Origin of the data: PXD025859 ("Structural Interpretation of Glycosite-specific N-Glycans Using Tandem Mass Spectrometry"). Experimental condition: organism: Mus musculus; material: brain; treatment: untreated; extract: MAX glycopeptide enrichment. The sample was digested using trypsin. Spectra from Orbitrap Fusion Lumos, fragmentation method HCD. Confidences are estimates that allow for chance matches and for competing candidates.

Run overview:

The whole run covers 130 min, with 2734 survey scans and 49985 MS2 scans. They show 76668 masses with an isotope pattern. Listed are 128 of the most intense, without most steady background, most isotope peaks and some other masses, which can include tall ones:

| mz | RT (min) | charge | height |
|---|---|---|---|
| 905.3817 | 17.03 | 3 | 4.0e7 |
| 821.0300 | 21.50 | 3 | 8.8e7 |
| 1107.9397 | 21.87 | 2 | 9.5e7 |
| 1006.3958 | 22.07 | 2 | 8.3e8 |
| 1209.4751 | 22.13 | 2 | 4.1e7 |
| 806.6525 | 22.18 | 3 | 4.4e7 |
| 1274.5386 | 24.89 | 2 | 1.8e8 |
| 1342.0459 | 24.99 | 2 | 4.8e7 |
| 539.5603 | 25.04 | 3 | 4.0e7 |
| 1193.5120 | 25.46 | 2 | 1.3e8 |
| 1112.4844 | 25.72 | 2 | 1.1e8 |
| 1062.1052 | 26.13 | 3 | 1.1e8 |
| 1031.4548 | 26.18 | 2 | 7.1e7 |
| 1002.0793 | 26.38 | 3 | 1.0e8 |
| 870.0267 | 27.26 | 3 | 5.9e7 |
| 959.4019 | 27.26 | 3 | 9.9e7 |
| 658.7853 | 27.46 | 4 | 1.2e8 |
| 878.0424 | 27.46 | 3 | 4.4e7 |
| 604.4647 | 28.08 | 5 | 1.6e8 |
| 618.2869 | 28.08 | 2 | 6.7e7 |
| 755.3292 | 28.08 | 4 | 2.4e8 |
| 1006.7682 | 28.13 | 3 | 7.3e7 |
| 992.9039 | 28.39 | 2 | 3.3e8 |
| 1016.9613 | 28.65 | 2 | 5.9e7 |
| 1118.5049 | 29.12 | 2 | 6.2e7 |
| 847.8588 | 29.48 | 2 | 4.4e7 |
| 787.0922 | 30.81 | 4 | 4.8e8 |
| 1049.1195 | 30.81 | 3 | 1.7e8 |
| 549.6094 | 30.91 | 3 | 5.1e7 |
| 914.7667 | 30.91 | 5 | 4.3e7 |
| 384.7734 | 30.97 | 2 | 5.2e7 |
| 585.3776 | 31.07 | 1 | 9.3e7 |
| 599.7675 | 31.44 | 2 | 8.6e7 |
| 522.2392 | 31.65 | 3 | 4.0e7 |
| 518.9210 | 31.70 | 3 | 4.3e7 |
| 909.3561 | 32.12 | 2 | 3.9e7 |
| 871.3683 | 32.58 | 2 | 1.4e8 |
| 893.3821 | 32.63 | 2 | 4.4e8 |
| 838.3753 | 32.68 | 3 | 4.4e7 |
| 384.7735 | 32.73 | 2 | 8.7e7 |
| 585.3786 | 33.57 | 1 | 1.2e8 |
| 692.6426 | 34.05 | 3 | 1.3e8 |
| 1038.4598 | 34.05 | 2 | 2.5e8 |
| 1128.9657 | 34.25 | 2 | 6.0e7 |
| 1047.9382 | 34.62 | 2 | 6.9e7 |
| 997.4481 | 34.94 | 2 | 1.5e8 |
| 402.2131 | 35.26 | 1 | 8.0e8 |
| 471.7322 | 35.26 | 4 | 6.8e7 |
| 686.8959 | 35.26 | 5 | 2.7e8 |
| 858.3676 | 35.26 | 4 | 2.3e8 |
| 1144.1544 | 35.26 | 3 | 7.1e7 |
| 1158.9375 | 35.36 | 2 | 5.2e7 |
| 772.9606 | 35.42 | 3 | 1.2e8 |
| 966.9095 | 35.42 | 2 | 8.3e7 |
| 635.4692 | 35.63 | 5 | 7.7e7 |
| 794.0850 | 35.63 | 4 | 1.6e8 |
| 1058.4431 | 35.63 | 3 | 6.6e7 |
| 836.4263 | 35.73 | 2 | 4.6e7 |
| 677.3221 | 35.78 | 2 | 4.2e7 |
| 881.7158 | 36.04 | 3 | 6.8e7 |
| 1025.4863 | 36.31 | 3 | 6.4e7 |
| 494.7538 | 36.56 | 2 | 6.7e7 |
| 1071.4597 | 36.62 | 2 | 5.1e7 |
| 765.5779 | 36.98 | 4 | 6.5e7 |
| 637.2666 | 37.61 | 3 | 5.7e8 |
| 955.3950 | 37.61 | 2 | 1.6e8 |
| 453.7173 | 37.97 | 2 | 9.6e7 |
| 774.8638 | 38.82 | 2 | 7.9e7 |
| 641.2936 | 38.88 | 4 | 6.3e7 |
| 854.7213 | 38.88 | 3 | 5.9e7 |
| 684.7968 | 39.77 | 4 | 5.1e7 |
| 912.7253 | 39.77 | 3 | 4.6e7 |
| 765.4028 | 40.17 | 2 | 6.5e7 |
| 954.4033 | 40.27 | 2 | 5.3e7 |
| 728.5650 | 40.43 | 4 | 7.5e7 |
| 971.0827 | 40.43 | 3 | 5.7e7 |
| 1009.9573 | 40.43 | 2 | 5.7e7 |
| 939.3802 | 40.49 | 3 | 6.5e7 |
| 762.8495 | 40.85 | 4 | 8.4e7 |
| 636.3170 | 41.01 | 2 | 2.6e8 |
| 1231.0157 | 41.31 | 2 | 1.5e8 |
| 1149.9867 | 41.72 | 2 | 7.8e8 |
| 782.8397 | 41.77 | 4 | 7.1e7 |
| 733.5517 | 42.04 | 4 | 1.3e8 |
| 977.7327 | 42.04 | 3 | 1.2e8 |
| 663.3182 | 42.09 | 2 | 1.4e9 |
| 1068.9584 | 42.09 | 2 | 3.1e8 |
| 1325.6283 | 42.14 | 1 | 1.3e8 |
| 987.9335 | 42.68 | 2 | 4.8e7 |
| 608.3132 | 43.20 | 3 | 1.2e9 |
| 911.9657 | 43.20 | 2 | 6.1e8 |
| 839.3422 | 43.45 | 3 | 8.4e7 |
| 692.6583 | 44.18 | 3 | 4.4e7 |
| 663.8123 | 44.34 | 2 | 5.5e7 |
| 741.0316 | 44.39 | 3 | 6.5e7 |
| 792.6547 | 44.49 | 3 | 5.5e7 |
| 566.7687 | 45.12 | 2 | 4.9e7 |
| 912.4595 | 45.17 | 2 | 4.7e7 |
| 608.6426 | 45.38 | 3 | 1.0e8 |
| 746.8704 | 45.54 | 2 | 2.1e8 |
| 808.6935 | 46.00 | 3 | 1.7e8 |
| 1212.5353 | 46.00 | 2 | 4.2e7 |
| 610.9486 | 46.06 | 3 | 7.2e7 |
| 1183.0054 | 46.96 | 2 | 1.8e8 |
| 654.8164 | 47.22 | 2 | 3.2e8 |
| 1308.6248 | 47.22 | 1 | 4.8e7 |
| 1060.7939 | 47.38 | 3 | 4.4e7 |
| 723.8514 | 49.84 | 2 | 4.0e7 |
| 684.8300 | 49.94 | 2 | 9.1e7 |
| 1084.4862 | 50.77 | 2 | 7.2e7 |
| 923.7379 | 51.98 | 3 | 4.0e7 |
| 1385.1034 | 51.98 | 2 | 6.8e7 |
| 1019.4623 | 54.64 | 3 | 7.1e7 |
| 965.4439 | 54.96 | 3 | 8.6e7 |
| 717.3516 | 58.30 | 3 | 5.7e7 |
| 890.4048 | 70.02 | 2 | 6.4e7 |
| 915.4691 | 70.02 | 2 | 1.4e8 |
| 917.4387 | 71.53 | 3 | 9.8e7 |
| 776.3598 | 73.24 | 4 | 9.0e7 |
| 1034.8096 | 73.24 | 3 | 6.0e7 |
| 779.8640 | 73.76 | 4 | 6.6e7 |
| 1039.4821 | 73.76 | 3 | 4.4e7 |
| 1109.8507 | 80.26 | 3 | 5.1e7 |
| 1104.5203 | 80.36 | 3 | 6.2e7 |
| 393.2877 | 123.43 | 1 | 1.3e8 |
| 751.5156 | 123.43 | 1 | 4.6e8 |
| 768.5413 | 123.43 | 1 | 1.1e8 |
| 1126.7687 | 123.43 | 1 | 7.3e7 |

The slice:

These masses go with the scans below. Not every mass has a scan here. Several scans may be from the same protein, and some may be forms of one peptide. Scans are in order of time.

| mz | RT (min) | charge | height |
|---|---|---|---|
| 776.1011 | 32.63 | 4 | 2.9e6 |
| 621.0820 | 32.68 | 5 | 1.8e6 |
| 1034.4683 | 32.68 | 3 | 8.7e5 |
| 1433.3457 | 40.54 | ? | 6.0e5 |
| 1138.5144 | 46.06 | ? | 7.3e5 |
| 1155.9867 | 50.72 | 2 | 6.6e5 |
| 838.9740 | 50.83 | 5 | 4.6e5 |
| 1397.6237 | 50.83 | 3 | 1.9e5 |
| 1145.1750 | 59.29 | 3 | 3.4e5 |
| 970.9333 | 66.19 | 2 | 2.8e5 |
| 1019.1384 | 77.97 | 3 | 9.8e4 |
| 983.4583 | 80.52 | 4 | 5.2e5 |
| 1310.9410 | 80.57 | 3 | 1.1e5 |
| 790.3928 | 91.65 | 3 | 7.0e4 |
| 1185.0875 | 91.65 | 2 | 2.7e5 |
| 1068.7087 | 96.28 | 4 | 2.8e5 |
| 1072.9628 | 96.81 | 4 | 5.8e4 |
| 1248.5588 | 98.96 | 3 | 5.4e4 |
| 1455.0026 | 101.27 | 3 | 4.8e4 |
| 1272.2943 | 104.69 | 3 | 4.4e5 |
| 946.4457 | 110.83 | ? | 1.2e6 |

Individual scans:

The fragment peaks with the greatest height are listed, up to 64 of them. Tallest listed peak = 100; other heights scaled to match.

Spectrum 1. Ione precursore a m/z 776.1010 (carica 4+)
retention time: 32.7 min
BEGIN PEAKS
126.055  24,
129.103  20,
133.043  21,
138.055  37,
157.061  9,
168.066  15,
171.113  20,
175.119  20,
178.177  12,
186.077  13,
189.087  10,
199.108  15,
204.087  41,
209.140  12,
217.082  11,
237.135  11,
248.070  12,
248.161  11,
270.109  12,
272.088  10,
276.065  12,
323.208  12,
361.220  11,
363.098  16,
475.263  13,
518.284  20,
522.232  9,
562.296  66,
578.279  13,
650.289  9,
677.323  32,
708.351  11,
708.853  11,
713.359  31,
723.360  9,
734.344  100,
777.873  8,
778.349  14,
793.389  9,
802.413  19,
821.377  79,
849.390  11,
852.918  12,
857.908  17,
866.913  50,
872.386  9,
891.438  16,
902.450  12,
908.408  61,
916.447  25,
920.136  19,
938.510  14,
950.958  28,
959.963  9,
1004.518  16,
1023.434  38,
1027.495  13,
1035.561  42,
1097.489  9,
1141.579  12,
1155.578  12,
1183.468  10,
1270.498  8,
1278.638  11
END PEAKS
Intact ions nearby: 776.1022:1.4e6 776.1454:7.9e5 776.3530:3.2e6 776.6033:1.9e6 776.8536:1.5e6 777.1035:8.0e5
Sequence: [+42.0106]-ASSPHQQLLHHHSTEVSC[+57.0215]DSSGDSNSVR
Est. probability: 99%
Source protein: Adenylate cyclase type 9 (Adcy9, P51830)
Peaks accounted for: y1 at 175.12, y3 at 361.22, y4 at 475.26, y5 at 562.30, y6 at 677.32, y7 at 734.34, y8 at 821.38, y9 at 908.41, y10 at 1023.43, y11 at 1183.47, y12 at 1270.50, b5 at 522.23, b6 at 650.29, b7 at 778.35, b8 at 891.44, b9 at 1004.52, b10 at 1141.58, b11 at 1278.64, b12²⁺ at 708.35, b15²⁺ at 866.91, b15³⁺ at 578.28, b16²⁺ at 916.45, b17²⁺ at 959.96, b19²⁺ at 1097.49, b3-H2O at 270.11, b14-H2O²⁺ at 793.39, b15-H2O²⁺ at 857.91, b17-H2O²⁺ at 950.96, internal-ST at 189.09, internal-SC[+57.0215] at 248.07, internal-C[+57.0215]D at 276.07, internal-SC[+57.0215]D at 363.10, imm(C(cam)) at 133.04, b12²⁺ iso1 at 708.85

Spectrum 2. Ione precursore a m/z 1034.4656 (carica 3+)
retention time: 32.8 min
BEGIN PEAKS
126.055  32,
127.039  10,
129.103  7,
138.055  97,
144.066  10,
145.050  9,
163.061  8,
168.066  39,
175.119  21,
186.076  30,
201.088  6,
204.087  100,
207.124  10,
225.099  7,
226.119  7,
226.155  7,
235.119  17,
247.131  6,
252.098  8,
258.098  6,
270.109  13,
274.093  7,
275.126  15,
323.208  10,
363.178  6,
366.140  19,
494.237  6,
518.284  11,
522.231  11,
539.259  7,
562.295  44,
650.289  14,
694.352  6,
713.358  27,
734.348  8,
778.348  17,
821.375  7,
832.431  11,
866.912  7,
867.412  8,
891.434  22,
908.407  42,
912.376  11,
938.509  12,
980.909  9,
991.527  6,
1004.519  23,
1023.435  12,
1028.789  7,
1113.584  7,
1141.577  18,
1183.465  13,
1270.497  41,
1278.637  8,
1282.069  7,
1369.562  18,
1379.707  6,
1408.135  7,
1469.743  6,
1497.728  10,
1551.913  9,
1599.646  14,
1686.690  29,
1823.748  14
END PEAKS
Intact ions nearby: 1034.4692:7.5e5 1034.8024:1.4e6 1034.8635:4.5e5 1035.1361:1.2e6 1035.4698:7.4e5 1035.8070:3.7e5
The same neutral mass as scan 1, in a different charge state and at about the same time. Recurring here: scan 1's y1, y5, y7, y8, y9, y10, y11 and y12.
Sequence: [+42.0106]-ASSPHQQLLHHHSTEVSC[+57.0215]DSSGDSNSVR
Est. probability: 99%
Source protein: Adenylate cyclase type 9 (Adcy9, P51830)
Peaks accounted for: y1 at 175.12, y5 at 562.30, y7 at 734.35, y8 at 821.38, y9 at 908.41, y10 at 1023.44, y11 at 1183.47, y12 at 1270.50, y13 at 1369.56, y15 at 1599.65, y16 at 1686.69, y17 at 1823.75, y17²⁺ at 912.38, y18²⁺ at 980.91, b2 at 201.09, b5 at 522.23, b6 at 650.29, b7 at 778.35, b8 at 891.43, b9 at 1004.52, b10 at 1141.58, b11 at 1278.64, b15²⁺ at 866.91, y23-NH3²⁺ at 1282.07, b3-H2O at 270.11, a5 at 494.24, a10 at 1113.58, prec-NH3³⁺ at 1028.79, internal-PH-CO at 207.12, internal-HS at 225.10, internal-PH at 235.12, internal-HH-CO at 247.13, internal-HH at 275.13, internal-PHQ at 363.18, b15²⁺ iso1 at 867.41

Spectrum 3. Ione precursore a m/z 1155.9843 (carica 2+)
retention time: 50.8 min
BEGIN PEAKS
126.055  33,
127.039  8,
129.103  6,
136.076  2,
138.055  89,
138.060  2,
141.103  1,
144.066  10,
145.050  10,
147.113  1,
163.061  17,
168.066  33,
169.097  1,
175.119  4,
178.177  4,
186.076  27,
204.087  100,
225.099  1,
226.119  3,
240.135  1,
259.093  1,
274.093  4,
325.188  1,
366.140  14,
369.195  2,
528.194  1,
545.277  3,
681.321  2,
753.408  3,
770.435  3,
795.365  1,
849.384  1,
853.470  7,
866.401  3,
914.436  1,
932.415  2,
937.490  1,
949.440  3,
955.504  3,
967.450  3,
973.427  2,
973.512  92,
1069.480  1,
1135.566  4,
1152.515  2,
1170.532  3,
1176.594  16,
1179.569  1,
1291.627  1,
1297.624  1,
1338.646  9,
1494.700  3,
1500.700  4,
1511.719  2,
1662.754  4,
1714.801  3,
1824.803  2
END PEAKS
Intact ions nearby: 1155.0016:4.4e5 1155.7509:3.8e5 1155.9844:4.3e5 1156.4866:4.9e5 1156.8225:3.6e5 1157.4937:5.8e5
Sequence: QPAGKN[+1540.5285]R
Est. probability: 90%
Source protein: Low-density lipoprotein receptor-related protein 4 (Lrp4, Q8VI56)
Peaks accounted for: y1 at 175.12, b2 at 226.12, HexNAc fragment oxonium at 138.06, HexNAc fragment oxonium at 144.07, HexNAc-2H2O oxonium at 168.07, HexNAc-H2O oxonium at 186.08, HexNAc oxonium at 204.09, HexHexNAc oxonium at 366.14, Hex2HexNAc oxonium at 528.19, Y0 at 770.44, Y1 at 973.51, Y2 at 1176.59, Y3 at 1338.65, Y4 at 1500.70, Y5 at 1662.75, internal-PA-CO at 141.10, internal-PA at 169.10

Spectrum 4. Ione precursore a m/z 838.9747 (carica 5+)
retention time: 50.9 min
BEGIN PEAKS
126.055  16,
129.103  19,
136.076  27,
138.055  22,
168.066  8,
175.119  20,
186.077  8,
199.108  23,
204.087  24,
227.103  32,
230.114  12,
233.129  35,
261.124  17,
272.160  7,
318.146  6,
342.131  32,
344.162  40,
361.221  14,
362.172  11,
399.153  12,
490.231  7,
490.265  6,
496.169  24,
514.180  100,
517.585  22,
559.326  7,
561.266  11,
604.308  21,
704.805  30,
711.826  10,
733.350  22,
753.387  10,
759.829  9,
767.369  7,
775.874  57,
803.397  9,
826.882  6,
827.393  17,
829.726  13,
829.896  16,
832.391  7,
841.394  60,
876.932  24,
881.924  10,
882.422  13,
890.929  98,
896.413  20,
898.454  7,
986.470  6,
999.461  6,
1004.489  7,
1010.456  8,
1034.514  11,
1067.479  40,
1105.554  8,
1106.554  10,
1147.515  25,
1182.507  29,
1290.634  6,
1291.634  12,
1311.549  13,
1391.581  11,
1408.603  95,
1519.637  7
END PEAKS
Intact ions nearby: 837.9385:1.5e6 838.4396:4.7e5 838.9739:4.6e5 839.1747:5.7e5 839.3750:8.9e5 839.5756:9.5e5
Sequence: KPGYIHGGAASTTHGDMVPEDGDPYTQPEDGNYENESVR
Est. probability: 90%
Source protein: Dystrobrevin alpha (Dtna, Q9D2N4)
Peaks accounted for: y1 at 175.12, y3 at 361.22, y4 at 490.27, y5 at 604.31, y6 at 733.35, y7 at 896.41, y8 at 1010.46, y9 at 1067.48, y10 at 1182.51, y11 at 1311.55, y12 at 1408.60, y12²⁺ at 704.81, b5 at 559.33, b16²⁺ at 775.87, b16³⁺ at 517.59, b17²⁺ at 841.39, b17³⁺ at 561.27, b18²⁺ at 890.93, b23²⁺ at 1147.52, y12-NH3 at 1391.58, y13-NH3 at 1519.64, y13-H2O²⁺ at 759.83, b17-H2O²⁺ at 832.39, b18-H2O²⁺ at 881.92, b18-NH3²⁺ at 882.42, internal-PE-CO at 199.11, internal-PE at 227.10, internal-TQ at 230.11, internal-PY-CO at 233.13, internal-PY at 261.12, internal-PGY at 318.15, internal-PED at 342.13, internal-PYT-H2O at 344.16, internal-PYT at 362.17, internal-PEDG at 399.15, internal-PYTQ at 490.23, internal-PEDGD at 514.18, imm(Y) at 136.08

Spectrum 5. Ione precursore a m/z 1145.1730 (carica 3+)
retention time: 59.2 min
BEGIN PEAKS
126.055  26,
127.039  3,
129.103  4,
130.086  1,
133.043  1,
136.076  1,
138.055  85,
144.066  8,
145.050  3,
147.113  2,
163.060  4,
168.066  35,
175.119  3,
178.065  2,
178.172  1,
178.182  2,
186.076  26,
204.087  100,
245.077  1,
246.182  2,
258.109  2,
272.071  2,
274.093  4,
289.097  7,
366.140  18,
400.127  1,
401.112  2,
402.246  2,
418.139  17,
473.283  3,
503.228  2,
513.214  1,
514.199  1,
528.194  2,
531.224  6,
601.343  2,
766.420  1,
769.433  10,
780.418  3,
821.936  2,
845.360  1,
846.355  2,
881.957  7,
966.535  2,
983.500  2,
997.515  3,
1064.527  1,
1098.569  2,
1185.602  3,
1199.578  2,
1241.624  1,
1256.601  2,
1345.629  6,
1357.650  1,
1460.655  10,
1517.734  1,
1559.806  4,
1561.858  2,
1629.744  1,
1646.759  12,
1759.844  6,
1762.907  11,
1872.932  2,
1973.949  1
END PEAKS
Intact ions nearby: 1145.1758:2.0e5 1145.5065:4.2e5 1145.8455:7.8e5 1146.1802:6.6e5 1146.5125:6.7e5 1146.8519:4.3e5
Sequence: LGHTNASIMLFEVK carrying about 1874 Da of N-glycan of unsettled composition
Est. probability: 90%
Source protein: Isoform 4 of Neurotrimin (NTM, Q9P121-4, Homo sapiens) (or a close relative)
Peaks accounted for: y1 at 147.11, y2 at 246.18, y6 at 766.42, y8 at 966.54, b11 at 1185.60, y1-H2O at 129.10, y1-NH3 at 130.09, HexNAc fragment oxonium at 138.06, HexNAc fragment oxonium at 144.07, HexNAc-2H2O oxonium at 168.07, HexNAc-H2O oxonium at 186.08, HexNAc oxonium at 204.09, HexHexNAc oxonium at 366.14, Hex2HexNAc oxonium at 528.19, Y0²⁺ at 780.42, Y1²⁺ at 881.96, Y2²⁺ at 983.50, Y3²⁺ at 1064.53, Y1 at 1762.91

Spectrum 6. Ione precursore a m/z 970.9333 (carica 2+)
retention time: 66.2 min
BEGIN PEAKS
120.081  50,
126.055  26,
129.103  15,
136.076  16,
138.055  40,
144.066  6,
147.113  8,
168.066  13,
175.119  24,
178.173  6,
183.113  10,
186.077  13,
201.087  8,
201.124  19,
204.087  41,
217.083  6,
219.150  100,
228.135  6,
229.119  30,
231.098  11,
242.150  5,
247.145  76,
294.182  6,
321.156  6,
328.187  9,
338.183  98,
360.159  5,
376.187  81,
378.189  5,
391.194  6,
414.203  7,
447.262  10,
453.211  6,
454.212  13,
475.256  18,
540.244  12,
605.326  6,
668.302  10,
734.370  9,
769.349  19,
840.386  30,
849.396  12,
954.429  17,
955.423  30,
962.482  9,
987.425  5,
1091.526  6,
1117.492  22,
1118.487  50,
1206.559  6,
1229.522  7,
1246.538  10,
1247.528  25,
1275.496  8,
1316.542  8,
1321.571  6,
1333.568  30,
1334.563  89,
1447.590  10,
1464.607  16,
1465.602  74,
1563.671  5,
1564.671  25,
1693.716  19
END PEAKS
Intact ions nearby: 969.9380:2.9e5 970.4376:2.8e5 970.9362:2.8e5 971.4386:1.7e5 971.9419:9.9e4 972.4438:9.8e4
Sequence: TELFHC[+57.0215]ENEDLVC[+57.0215]FK
Est. probability: 90%
Source protein: Adenosine 5'-monophosphoramidase HINT3 (Hint3, Q9CPS6)
Peaks accounted for: y1 at 147.11, y2 at 294.18, y3 at 454.21, b2 at 231.10, b10 at 1275.50, y1-H2O at 129.10, imm(F) at 120.08
Probably co-isolated: FVEVMSEYNATQSDYR [z=2] - y1 at 175.12, b2 at 247.15, y2 at 338.18, b3 at 376.19, y3 at 453.21, b4 at 475.26, y4 at 540.24, y5 at 668.30, y6 at 769.35, y7 at 840.39, y8 at 954.43, y9 at 1117.49, y10 at 1246.54, y11 at 1333.57, y12 at 1464.61, y13 at 1563.67

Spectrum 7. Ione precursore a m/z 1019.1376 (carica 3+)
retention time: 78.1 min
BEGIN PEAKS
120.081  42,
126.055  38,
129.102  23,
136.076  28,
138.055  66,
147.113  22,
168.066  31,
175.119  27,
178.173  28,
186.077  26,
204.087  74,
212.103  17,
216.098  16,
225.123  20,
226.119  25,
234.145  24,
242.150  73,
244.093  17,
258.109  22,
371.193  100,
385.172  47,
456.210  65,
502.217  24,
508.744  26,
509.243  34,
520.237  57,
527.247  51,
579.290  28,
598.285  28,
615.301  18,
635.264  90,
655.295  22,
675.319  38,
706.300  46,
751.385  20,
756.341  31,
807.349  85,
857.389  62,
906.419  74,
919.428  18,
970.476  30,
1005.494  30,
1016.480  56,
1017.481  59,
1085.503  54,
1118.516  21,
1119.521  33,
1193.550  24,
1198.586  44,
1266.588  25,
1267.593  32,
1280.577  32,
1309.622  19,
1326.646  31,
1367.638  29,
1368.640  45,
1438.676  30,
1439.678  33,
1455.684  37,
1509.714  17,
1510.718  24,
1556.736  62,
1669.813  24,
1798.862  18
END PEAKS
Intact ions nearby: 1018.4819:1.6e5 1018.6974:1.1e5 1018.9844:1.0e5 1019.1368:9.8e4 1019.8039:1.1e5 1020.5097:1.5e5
Sequence: GSDELLSGSVLSSPNSNMSGMVVTAN[+0.9840]GNDSK
Est. probability: 90%
Source protein: Polypyrimidine tract-binding protein 2 (Ptbp2, Q91Z31)
Peaks accounted for: y1 at 147.11, y2 at 234.15, y5 at 520.24, y6 at 635.26, y7 at 706.30, y8 at 807.35, y9 at 906.42, y10 at 1005.49, y12 at 1193.55, y13 at 1280.58, b5 at 502.22, b6 at 615.30, y1-H2O at 129.10, y11-H2O at 1118.52, internal-AN[+0.9840]G at 244.09

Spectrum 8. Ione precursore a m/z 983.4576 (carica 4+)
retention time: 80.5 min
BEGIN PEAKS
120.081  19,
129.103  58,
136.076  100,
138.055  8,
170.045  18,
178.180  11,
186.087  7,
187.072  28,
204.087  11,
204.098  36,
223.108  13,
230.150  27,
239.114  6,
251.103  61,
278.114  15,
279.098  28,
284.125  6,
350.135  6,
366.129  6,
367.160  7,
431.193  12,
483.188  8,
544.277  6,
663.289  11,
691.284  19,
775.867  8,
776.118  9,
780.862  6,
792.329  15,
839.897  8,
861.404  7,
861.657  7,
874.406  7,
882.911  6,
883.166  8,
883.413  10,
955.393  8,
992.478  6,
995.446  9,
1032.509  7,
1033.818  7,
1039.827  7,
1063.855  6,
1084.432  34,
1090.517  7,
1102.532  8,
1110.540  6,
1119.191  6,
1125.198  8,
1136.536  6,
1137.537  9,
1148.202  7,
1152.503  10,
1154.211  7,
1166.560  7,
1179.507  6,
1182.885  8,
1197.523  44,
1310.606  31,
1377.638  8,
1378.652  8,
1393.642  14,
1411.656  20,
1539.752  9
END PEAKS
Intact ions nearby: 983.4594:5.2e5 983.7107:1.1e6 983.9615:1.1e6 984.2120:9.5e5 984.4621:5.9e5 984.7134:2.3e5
Sequence: DYFGAHTYELLTKPGEFIHTNWTGHGGSVSSSSYNA
Est. probability: 90%
Source protein: 6-phosphogluconate dehydrogenase, decarboxylating (Pgd, Q9DCD0)
Peaks accounted for: y2 at 204.10, y3 at 367.16, y12 at 1152.50, b2 at 279.10, b4 at 483.19, b6 at 691.28, b7 at 792.33, b8 at 955.39, b9 at 1084.43, b10 at 1197.52, b11 at 1310.61, b12 at 1411.66, b13 at 1539.75, b19²⁺ at 1110.54, b28³⁺ at 1039.83, y2-H2O at 186.09, y2-NH3 at 187.07, y3-NH3 at 350.14, b10-H2O at 1179.51, b12-H2O at 1393.64, a2 at 251.10, a6 at 663.29, internal-TK at 230.15, internal-HT at 239.11, internal-YN at 278.11, internal-PGE at 284.13, internal-PGEF at 431.19, internal-PGEFI at 544.28, imm(F) at 120.08, imm(Y) at 136.08

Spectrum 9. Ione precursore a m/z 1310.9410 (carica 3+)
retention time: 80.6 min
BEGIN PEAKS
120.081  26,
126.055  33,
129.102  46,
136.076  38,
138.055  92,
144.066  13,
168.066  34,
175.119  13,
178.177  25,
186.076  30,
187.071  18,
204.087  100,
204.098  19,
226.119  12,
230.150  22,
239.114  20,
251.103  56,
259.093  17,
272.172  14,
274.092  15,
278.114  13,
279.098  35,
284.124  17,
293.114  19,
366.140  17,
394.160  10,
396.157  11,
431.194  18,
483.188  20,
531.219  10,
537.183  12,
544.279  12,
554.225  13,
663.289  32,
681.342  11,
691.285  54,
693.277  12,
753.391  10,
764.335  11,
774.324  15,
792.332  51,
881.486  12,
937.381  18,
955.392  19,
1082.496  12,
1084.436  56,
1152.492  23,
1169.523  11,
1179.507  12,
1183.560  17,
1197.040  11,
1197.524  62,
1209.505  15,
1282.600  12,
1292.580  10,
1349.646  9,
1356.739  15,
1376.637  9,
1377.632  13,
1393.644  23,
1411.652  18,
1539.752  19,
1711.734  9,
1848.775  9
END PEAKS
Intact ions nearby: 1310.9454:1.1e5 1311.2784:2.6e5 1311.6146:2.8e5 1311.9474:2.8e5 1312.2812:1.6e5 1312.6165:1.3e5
Same neutral mass as scan 8, at another charge and at about the same time. Recurring here: scan 8's b7, b8, b9, b10, b12, b13, y2 and y12.
Sequence: DYFGAHTYELLTKPGEFIHTNWTGHGGSVSSSSYNA
Est. probability: 90%
Source protein: 6-phosphogluconate dehydrogenase, decarboxylating (Pgd, Q9DCD0)
Peaks accounted for: y2 at 204.10, y12 at 1152.49, y13 at 1209.51, y17 at 1711.73, b2 at 279.10, b4 at 483.19, b5 at 554.23, b6 at 691.29, b7 at 792.33, b8 at 955.39, b9 at 1084.44, b10 at 1197.52, b12 at 1411.65, b13 at 1539.75, y2-NH3 at 187.07, b7-H2O at 774.32, b8-H2O at 937.38, b10-H2O at 1179.51, b12-H2O at 1393.64, a2 at 251.10, a6 at 663.29, a7 at 764.34, a10 at 1169.52, internal-TK at 230.15, internal-HT at 239.11, internal-YN at 278.11, internal-PGE at 284.12, internal-YE at 293.11, internal-TYE at 394.16, internal-PGEF at 431.19, internal-HTYE at 531.22, internal-PGEFI at 544.28, imm(F) at 120.08, imm(Y) at 136.08

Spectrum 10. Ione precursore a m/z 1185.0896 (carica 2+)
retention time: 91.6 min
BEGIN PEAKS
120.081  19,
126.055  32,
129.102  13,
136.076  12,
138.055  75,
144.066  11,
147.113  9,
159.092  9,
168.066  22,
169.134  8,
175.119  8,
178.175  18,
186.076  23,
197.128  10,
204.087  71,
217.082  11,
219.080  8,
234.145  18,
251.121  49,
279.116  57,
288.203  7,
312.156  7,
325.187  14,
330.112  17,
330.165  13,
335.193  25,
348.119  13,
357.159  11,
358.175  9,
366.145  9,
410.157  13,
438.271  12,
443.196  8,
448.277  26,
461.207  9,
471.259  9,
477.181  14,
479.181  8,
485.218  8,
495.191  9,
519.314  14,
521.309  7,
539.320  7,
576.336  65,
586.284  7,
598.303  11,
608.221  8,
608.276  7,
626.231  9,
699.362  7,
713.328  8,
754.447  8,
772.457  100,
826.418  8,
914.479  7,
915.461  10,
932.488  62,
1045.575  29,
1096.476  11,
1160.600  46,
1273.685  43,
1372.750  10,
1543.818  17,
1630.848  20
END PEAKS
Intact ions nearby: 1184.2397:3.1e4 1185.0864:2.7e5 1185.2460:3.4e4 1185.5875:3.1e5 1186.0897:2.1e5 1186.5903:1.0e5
Sequence: MFMSELSGNVIDIC[+57.0215]PVGALTSK
Est. probability: 99%
Source protein: NADH-ubiquinone oxidoreductase 75 kDa subunit, mitochondrial (Ndufs1, Q91VD9)
Peaks accounted for: y1 at 147.11, y2 at 234.15, y3 at 335.19, y4 at 448.28, y5 at 519.31, y6 at 576.34, y8 at 772.46, y9 at 932.49, y10 at 1045.58, y11 at 1160.60, y12 at 1273.69, y13 at 1372.75, y15 at 1543.82, y16 at 1630.85, b2 at 279.12, b3 at 410.16, b5 at 626.23, b10 at 1096.48, y1-H2O at 129.10, y8-H2O at 754.45, y9-H2O at 914.48, y9-NH3 at 915.46, b4-H2O at 479.18, b5-H2O at 608.22, a2 at 251.12, internal-PV-CO at 169.13, internal-PV at 197.13, internal-SE at 217.08, internal-MS at 219.08, internal-SEL-H2O at 312.16, internal-PVGA at 325.19, internal-SEL at 330.17, internal-C[+57.0215]PV at 357.16, internal-SGNV at 358.18, internal-PVGAL at 438.27, internal-MSEL at 461.21, internal-FMSE at 495.19, internal-PVGALT at 539.32, imm(F) at 120.08

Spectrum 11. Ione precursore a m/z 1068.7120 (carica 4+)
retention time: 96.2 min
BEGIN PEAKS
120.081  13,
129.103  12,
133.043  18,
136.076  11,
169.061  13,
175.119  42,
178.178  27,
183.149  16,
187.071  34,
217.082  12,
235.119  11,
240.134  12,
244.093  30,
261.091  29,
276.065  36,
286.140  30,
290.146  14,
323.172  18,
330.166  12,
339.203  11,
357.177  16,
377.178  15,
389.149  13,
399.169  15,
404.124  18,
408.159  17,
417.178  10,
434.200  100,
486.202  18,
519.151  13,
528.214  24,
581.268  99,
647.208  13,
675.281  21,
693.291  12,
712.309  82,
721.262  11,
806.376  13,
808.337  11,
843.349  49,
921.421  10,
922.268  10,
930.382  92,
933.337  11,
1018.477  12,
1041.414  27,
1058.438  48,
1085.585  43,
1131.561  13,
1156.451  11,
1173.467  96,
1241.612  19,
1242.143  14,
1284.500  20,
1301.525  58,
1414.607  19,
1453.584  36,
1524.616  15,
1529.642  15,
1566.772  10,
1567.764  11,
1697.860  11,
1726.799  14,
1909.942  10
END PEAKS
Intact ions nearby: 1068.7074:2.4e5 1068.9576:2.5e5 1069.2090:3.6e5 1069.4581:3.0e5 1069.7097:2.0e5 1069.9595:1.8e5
Sequence: EGVMEFLLANHPLDC[+57.0215]PIC[+57.0215]DQGGEC[+57.0215]DLQDQSMMFGSDR
Est. probability: 99%
Source protein: NADH-ubiquinone oxidoreductase 75 kDa subunit, mitochondrial (Ndufs1, Q91VD9)
Peaks accounted for: y1 at 175.12, y2 at 290.15, y3 at 377.18, y4 at 434.20, y5 at 581.27, y6 at 712.31, y7 at 843.35, y8 at 930.38, y9 at 1058.44, y10 at 1173.47, y11 at 1301.53, y12 at 1414.61, y13 at 1529.64, b2 at 187.07, b3 at 286.14, b4 at 417.18, b6 at 693.29, b7 at 806.38, b14 at 1566.77, b15 at 1726.80, y9-NH3 at 1041.41, y11-NH3 at 1284.50, b2-H2O at 169.06, b4-H2O at 399.17, b5-H2O at 528.21, b6-H2O at 675.28, internal-HP at 235.12, internal-DQ at 244.09, internal-ME at 261.09, internal-DC[+57.0215] at 276.07, internal-DLQ at 357.18, internal-LDC[+57.0215] at 389.15, internal-C[+57.0215]DQ at 404.12, internal-MEF at 408.16, internal-PLDC[+57.0215] at 486.20, imm(F) at 120.08, imm(C(cam)) at 133.04, b14 iso1 at 1567.76

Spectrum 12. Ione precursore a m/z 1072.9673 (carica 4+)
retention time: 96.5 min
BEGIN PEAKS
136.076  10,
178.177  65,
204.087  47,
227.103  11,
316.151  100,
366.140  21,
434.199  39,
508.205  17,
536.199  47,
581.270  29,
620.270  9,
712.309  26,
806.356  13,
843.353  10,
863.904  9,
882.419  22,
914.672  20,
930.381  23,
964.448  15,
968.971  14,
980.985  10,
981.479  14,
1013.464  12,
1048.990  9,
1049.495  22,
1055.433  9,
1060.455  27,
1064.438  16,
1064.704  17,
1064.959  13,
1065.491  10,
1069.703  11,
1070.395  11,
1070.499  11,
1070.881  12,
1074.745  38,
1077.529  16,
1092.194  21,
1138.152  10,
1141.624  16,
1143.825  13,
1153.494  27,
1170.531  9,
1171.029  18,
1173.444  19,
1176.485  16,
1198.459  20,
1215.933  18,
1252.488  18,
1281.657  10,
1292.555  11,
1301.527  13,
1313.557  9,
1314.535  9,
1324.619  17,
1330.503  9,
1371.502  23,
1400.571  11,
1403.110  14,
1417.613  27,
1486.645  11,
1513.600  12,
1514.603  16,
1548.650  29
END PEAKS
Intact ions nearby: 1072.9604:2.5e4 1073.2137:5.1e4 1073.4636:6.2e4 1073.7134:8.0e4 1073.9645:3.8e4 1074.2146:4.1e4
Sequence: EGVM[+15.9949]EFLLANHPLDC[+57.0215]PIC[+57.0215]DQGGEC[+57.0215]DLQDQSMMFGSDR at M+1
Est. probability: 50%
Source protein: NADH-ubiquinone oxidoreductase 75 kDa subunit, mitochondrial (Ndufs1, Q91VD9), if the peptide is right
Peaks accounted for: y4 at 434.20, y5 at 581.27, y6 at 712.31, y7 at 843.35, y8 at 930.38, y11 at 1301.53

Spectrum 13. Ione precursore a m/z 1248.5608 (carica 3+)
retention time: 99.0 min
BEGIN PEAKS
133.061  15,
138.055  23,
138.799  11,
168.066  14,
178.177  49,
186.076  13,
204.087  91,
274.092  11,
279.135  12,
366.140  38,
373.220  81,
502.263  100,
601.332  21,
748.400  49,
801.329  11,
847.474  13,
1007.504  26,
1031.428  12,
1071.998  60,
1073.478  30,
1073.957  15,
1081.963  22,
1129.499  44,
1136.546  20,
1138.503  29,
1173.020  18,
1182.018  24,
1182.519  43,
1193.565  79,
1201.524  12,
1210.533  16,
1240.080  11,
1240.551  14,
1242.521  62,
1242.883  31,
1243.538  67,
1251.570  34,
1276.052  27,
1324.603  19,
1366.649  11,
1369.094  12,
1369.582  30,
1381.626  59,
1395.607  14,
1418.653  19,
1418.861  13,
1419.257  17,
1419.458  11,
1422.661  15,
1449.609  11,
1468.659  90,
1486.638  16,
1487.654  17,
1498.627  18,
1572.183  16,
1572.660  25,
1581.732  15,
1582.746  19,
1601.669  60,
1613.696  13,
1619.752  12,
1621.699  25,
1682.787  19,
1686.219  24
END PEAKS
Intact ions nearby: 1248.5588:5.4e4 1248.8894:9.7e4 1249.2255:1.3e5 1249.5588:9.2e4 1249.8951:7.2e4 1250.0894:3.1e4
Sequence: VGDDFHWVNGDPFDPDTFTISGMGEC[+57.0215]VFVEPTR
Est. probability: 99%
Source protein: C-type lectin domain family 2 member L (Clec2l, P0C7M9)
Peaks accounted for: y3 at 373.22, y4 at 502.26, y5 at 601.33, y6 at 748.40, y7 at 847.47, y8 at 1007.50, y9 at 1136.55, y10 at 1193.57, y11 at 1324.60, y12 at 1381.63, y13 at 1468.66, y14 at 1581.73, y15 at 1682.79, y19²⁺ at 1072.00, y20²⁺ at 1129.50, y22²⁺ at 1251.57, b11 at 1242.52, b13 at 1486.64, b14 at 1601.67, b14²⁺ at 801.33, b18²⁺ at 1031.43, b19²⁺ at 1081.96, b20²⁺ at 1138.50, b21²⁺ at 1182.02, b22²⁺ at 1210.53, b23²⁺ at 1276.05, b25²⁺ at 1369.09, b27²⁺ at 1498.63, b29²⁺ at 1621.70, b30²⁺ at 1686.22, b21-H2O²⁺ at 1173.02, b22-H2O²⁺ at 1201.52, prec-NH3³⁺ at 1242.88, b21²⁺ iso1 at 1182.52, b13 iso1 at 1487.65, y14 iso1 at 1582.75

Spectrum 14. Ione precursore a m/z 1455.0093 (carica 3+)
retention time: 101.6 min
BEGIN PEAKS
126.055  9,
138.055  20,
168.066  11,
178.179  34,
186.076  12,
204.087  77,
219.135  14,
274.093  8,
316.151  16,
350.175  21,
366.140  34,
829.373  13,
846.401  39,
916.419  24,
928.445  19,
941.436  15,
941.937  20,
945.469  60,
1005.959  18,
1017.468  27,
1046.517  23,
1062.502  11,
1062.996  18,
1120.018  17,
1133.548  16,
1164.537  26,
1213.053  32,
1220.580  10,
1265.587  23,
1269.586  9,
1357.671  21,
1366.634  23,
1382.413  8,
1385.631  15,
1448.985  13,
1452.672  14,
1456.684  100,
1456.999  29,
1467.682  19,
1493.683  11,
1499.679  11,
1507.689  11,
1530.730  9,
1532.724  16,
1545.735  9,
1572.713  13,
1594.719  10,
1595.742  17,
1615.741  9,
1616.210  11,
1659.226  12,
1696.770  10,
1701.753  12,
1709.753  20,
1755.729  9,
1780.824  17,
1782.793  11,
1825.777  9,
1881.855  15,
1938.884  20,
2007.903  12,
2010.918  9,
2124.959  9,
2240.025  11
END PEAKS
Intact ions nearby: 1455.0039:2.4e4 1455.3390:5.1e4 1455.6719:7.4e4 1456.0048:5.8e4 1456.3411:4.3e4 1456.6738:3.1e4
Sequence: unassigned

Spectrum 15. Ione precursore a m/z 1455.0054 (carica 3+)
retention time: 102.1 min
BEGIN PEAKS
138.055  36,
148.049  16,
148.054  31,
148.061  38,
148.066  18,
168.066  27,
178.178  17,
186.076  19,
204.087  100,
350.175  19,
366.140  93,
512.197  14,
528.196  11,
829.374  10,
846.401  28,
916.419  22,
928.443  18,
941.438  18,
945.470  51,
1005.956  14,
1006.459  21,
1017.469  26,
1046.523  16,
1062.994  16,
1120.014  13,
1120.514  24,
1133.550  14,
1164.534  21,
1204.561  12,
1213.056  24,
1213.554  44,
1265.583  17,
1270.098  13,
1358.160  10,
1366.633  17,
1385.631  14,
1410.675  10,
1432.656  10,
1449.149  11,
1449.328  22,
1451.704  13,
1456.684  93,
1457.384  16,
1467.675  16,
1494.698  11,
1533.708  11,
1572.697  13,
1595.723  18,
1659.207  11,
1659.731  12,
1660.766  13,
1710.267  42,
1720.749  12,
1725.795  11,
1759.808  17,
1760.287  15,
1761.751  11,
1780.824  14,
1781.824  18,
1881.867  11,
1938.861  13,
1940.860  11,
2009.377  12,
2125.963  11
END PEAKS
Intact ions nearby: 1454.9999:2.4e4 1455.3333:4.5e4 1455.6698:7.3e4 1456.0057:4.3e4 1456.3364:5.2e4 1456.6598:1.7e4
Sequence: NPQFVFDIHKGS[+79.9663]ITDAC[+57.0215]LSVVAQTFMDSC[+57.0215]STSEHRLGK
Est. probability: 15%
Could also be: NPQFVFDIHKGSIT[+79.9663]DAC[+57.0215]LSVVAQTFMDSC[+57.0215]STSEHRLGK, 10%; NPQFVFDIHKGSITDAC[+57.0215]LSVVAQTFMDSC[+57.0215]STS[+79.9663]EHRLGK, 5%
The doubt is over which residue is modified.
Source protein: Plexin-A2 (Plxna2, P70207), if the peptide is right
Peaks accounted for, assuming the first: y20²⁺ at 1120.51, y34²⁺ at 1938.86, b17²⁺ at 1005.96, b12-H2O at 1432.66, b30-NH3²⁺ at 1710.27, b31-H2O²⁺ at 1760.29, prec-NH3³⁺ at 1449.33, b17²⁺ iso1 at 1006.46

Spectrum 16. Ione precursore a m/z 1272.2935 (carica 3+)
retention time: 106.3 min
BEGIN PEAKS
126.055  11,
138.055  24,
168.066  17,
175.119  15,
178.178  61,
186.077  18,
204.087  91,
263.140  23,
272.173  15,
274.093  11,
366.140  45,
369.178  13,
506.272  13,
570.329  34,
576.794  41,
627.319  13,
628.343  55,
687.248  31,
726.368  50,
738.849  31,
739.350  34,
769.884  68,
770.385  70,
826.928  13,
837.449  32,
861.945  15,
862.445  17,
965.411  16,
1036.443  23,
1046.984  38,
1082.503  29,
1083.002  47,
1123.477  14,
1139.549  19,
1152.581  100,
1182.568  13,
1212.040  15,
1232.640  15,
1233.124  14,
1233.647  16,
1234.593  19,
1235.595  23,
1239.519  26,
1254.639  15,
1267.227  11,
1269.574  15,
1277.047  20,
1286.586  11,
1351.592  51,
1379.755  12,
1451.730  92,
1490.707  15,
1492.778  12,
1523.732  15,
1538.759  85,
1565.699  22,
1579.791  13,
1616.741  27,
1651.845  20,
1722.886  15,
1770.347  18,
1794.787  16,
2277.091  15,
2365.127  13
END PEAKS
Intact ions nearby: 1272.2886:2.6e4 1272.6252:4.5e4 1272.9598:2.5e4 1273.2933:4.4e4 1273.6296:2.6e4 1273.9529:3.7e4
Sequence: TLYEEAEEASDISQQVANLAISPTTPGPSWPGDALR at M+1
Est. probability: 90%
Source protein: Neurochondrin (Ncdn, Q9Z0E0)
Peaks accounted for: y1 at 175.12, y6 at 628.34, y11 at 1152.58, y11²⁺ at 576.79, y12²⁺ at 627.32, y14 at 1451.73, y14²⁺ at 726.37, y15 at 1538.76, y15²⁺ at 769.88, y16 at 1651.85, y17 at 1722.89, y17²⁺ at 861.95, b8 at 965.41, b9 at 1036.44, b10 at 1123.48, b12 at 1351.59, y15²⁺ iso1 at 770.39, y17²⁺ iso1 at 862.45

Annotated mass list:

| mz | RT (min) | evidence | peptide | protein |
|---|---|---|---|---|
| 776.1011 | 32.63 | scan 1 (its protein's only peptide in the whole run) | [+42.0106]-ASSPHQQLLHHHSTEVSC[+57.0215]DSSGDSNSVR | Adcy9 (rests on one peptide) |
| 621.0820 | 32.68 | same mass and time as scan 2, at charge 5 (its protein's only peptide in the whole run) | [+42.0106]-ASSPHQQLLHHHSTEVSC[+57.0215]DSSGDSNSVR | Adcy9 (rests on one peptide) |
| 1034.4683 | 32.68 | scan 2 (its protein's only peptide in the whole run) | [+42.0106]-ASSPHQQLLHHHSTEVSC[+57.0215]DSSGDSNSVR | Adcy9 (rests on one peptide) |
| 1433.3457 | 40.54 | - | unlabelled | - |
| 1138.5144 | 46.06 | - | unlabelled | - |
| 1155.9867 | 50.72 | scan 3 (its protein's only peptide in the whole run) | QPAGKN[+1540.5285]R | Lrp4 (rests on one peptide) |
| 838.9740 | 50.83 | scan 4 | KPGYIHGGAASTTHGDMVPEDGDPYTQPEDGNYENESVR | Dtna |
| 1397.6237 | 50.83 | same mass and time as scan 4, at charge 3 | KPGYIHGGAASTTHGDMVPEDGDPYTQPEDGNYENESVR | Dtna |
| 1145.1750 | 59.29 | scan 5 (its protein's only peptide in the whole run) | LGHTNASIMLFEVK, glycosylated (about 1874 Da of glycan, composition uncertain) | NTM (or a close relative) (rests on one peptide) |
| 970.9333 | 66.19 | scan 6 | TELFHC[+57.0215]ENEDLVC[+57.0215]FK | Hint3 |
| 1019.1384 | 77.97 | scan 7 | GSDELLSGSVLSSPNSNMSGMVVTAN[+0.9840]GNDSK | Ptbp2 |
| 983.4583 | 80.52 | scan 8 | DYFGAHTYELLTKPGEFIHTNWTGHGGSVSSSSYNA | Pgd |
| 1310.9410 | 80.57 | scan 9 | DYFGAHTYELLTKPGEFIHTNWTGHGGSVSSSSYNA | Pgd |
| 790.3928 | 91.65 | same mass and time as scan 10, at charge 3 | MFMSELSGNVIDIC[+57.0215]PVGALTSK | Ndufs1 |
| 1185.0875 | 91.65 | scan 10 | MFMSELSGNVIDIC[+57.0215]PVGALTSK | Ndufs1 |
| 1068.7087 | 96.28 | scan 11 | EGVMEFLLANHPLDC[+57.0215]PIC[+57.0215]DQGGEC[+57.0215]DLQDQSMMFGSDR | Ndufs1 |
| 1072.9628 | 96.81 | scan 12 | EGVM[+15.9949]EFLLANHPLDC[+57.0215]PIC[+57.0215]DQGGEC[+57.0215]DLQDQSMMFGSDR at M+1 (only a guess) | Ndufs1, if the peptide is right |
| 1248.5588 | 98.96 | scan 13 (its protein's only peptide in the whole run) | VGDDFHWVNGDPFDPDTFTISGMGEC[+57.0215]VFVEPTR | Clec2l (rests on one peptide) |
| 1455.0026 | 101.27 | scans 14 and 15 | NPQFVFDIHKGS[+79.9663]ITDAC[+57.0215]LSVVAQTFMDSC[+57.0215]STSEHRLGK (only a guess) | Plxna2, if the peptide is right |
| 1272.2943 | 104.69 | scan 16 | TLYEEAEEASDISQQVANLAISPTTPGPSWPGDALR at M+1 | Ncdn |
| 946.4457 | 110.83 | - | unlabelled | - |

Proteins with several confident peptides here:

- Scans 10 and 11: 2 peptides of NADH-ubiquinone oxidoreductase 75 kDa subunit, mitochondrial (Ndufs1, Q91VD9). These scans cover residues 114-150 and 213-234 of its 727 residues. Scan 12 may belong here too.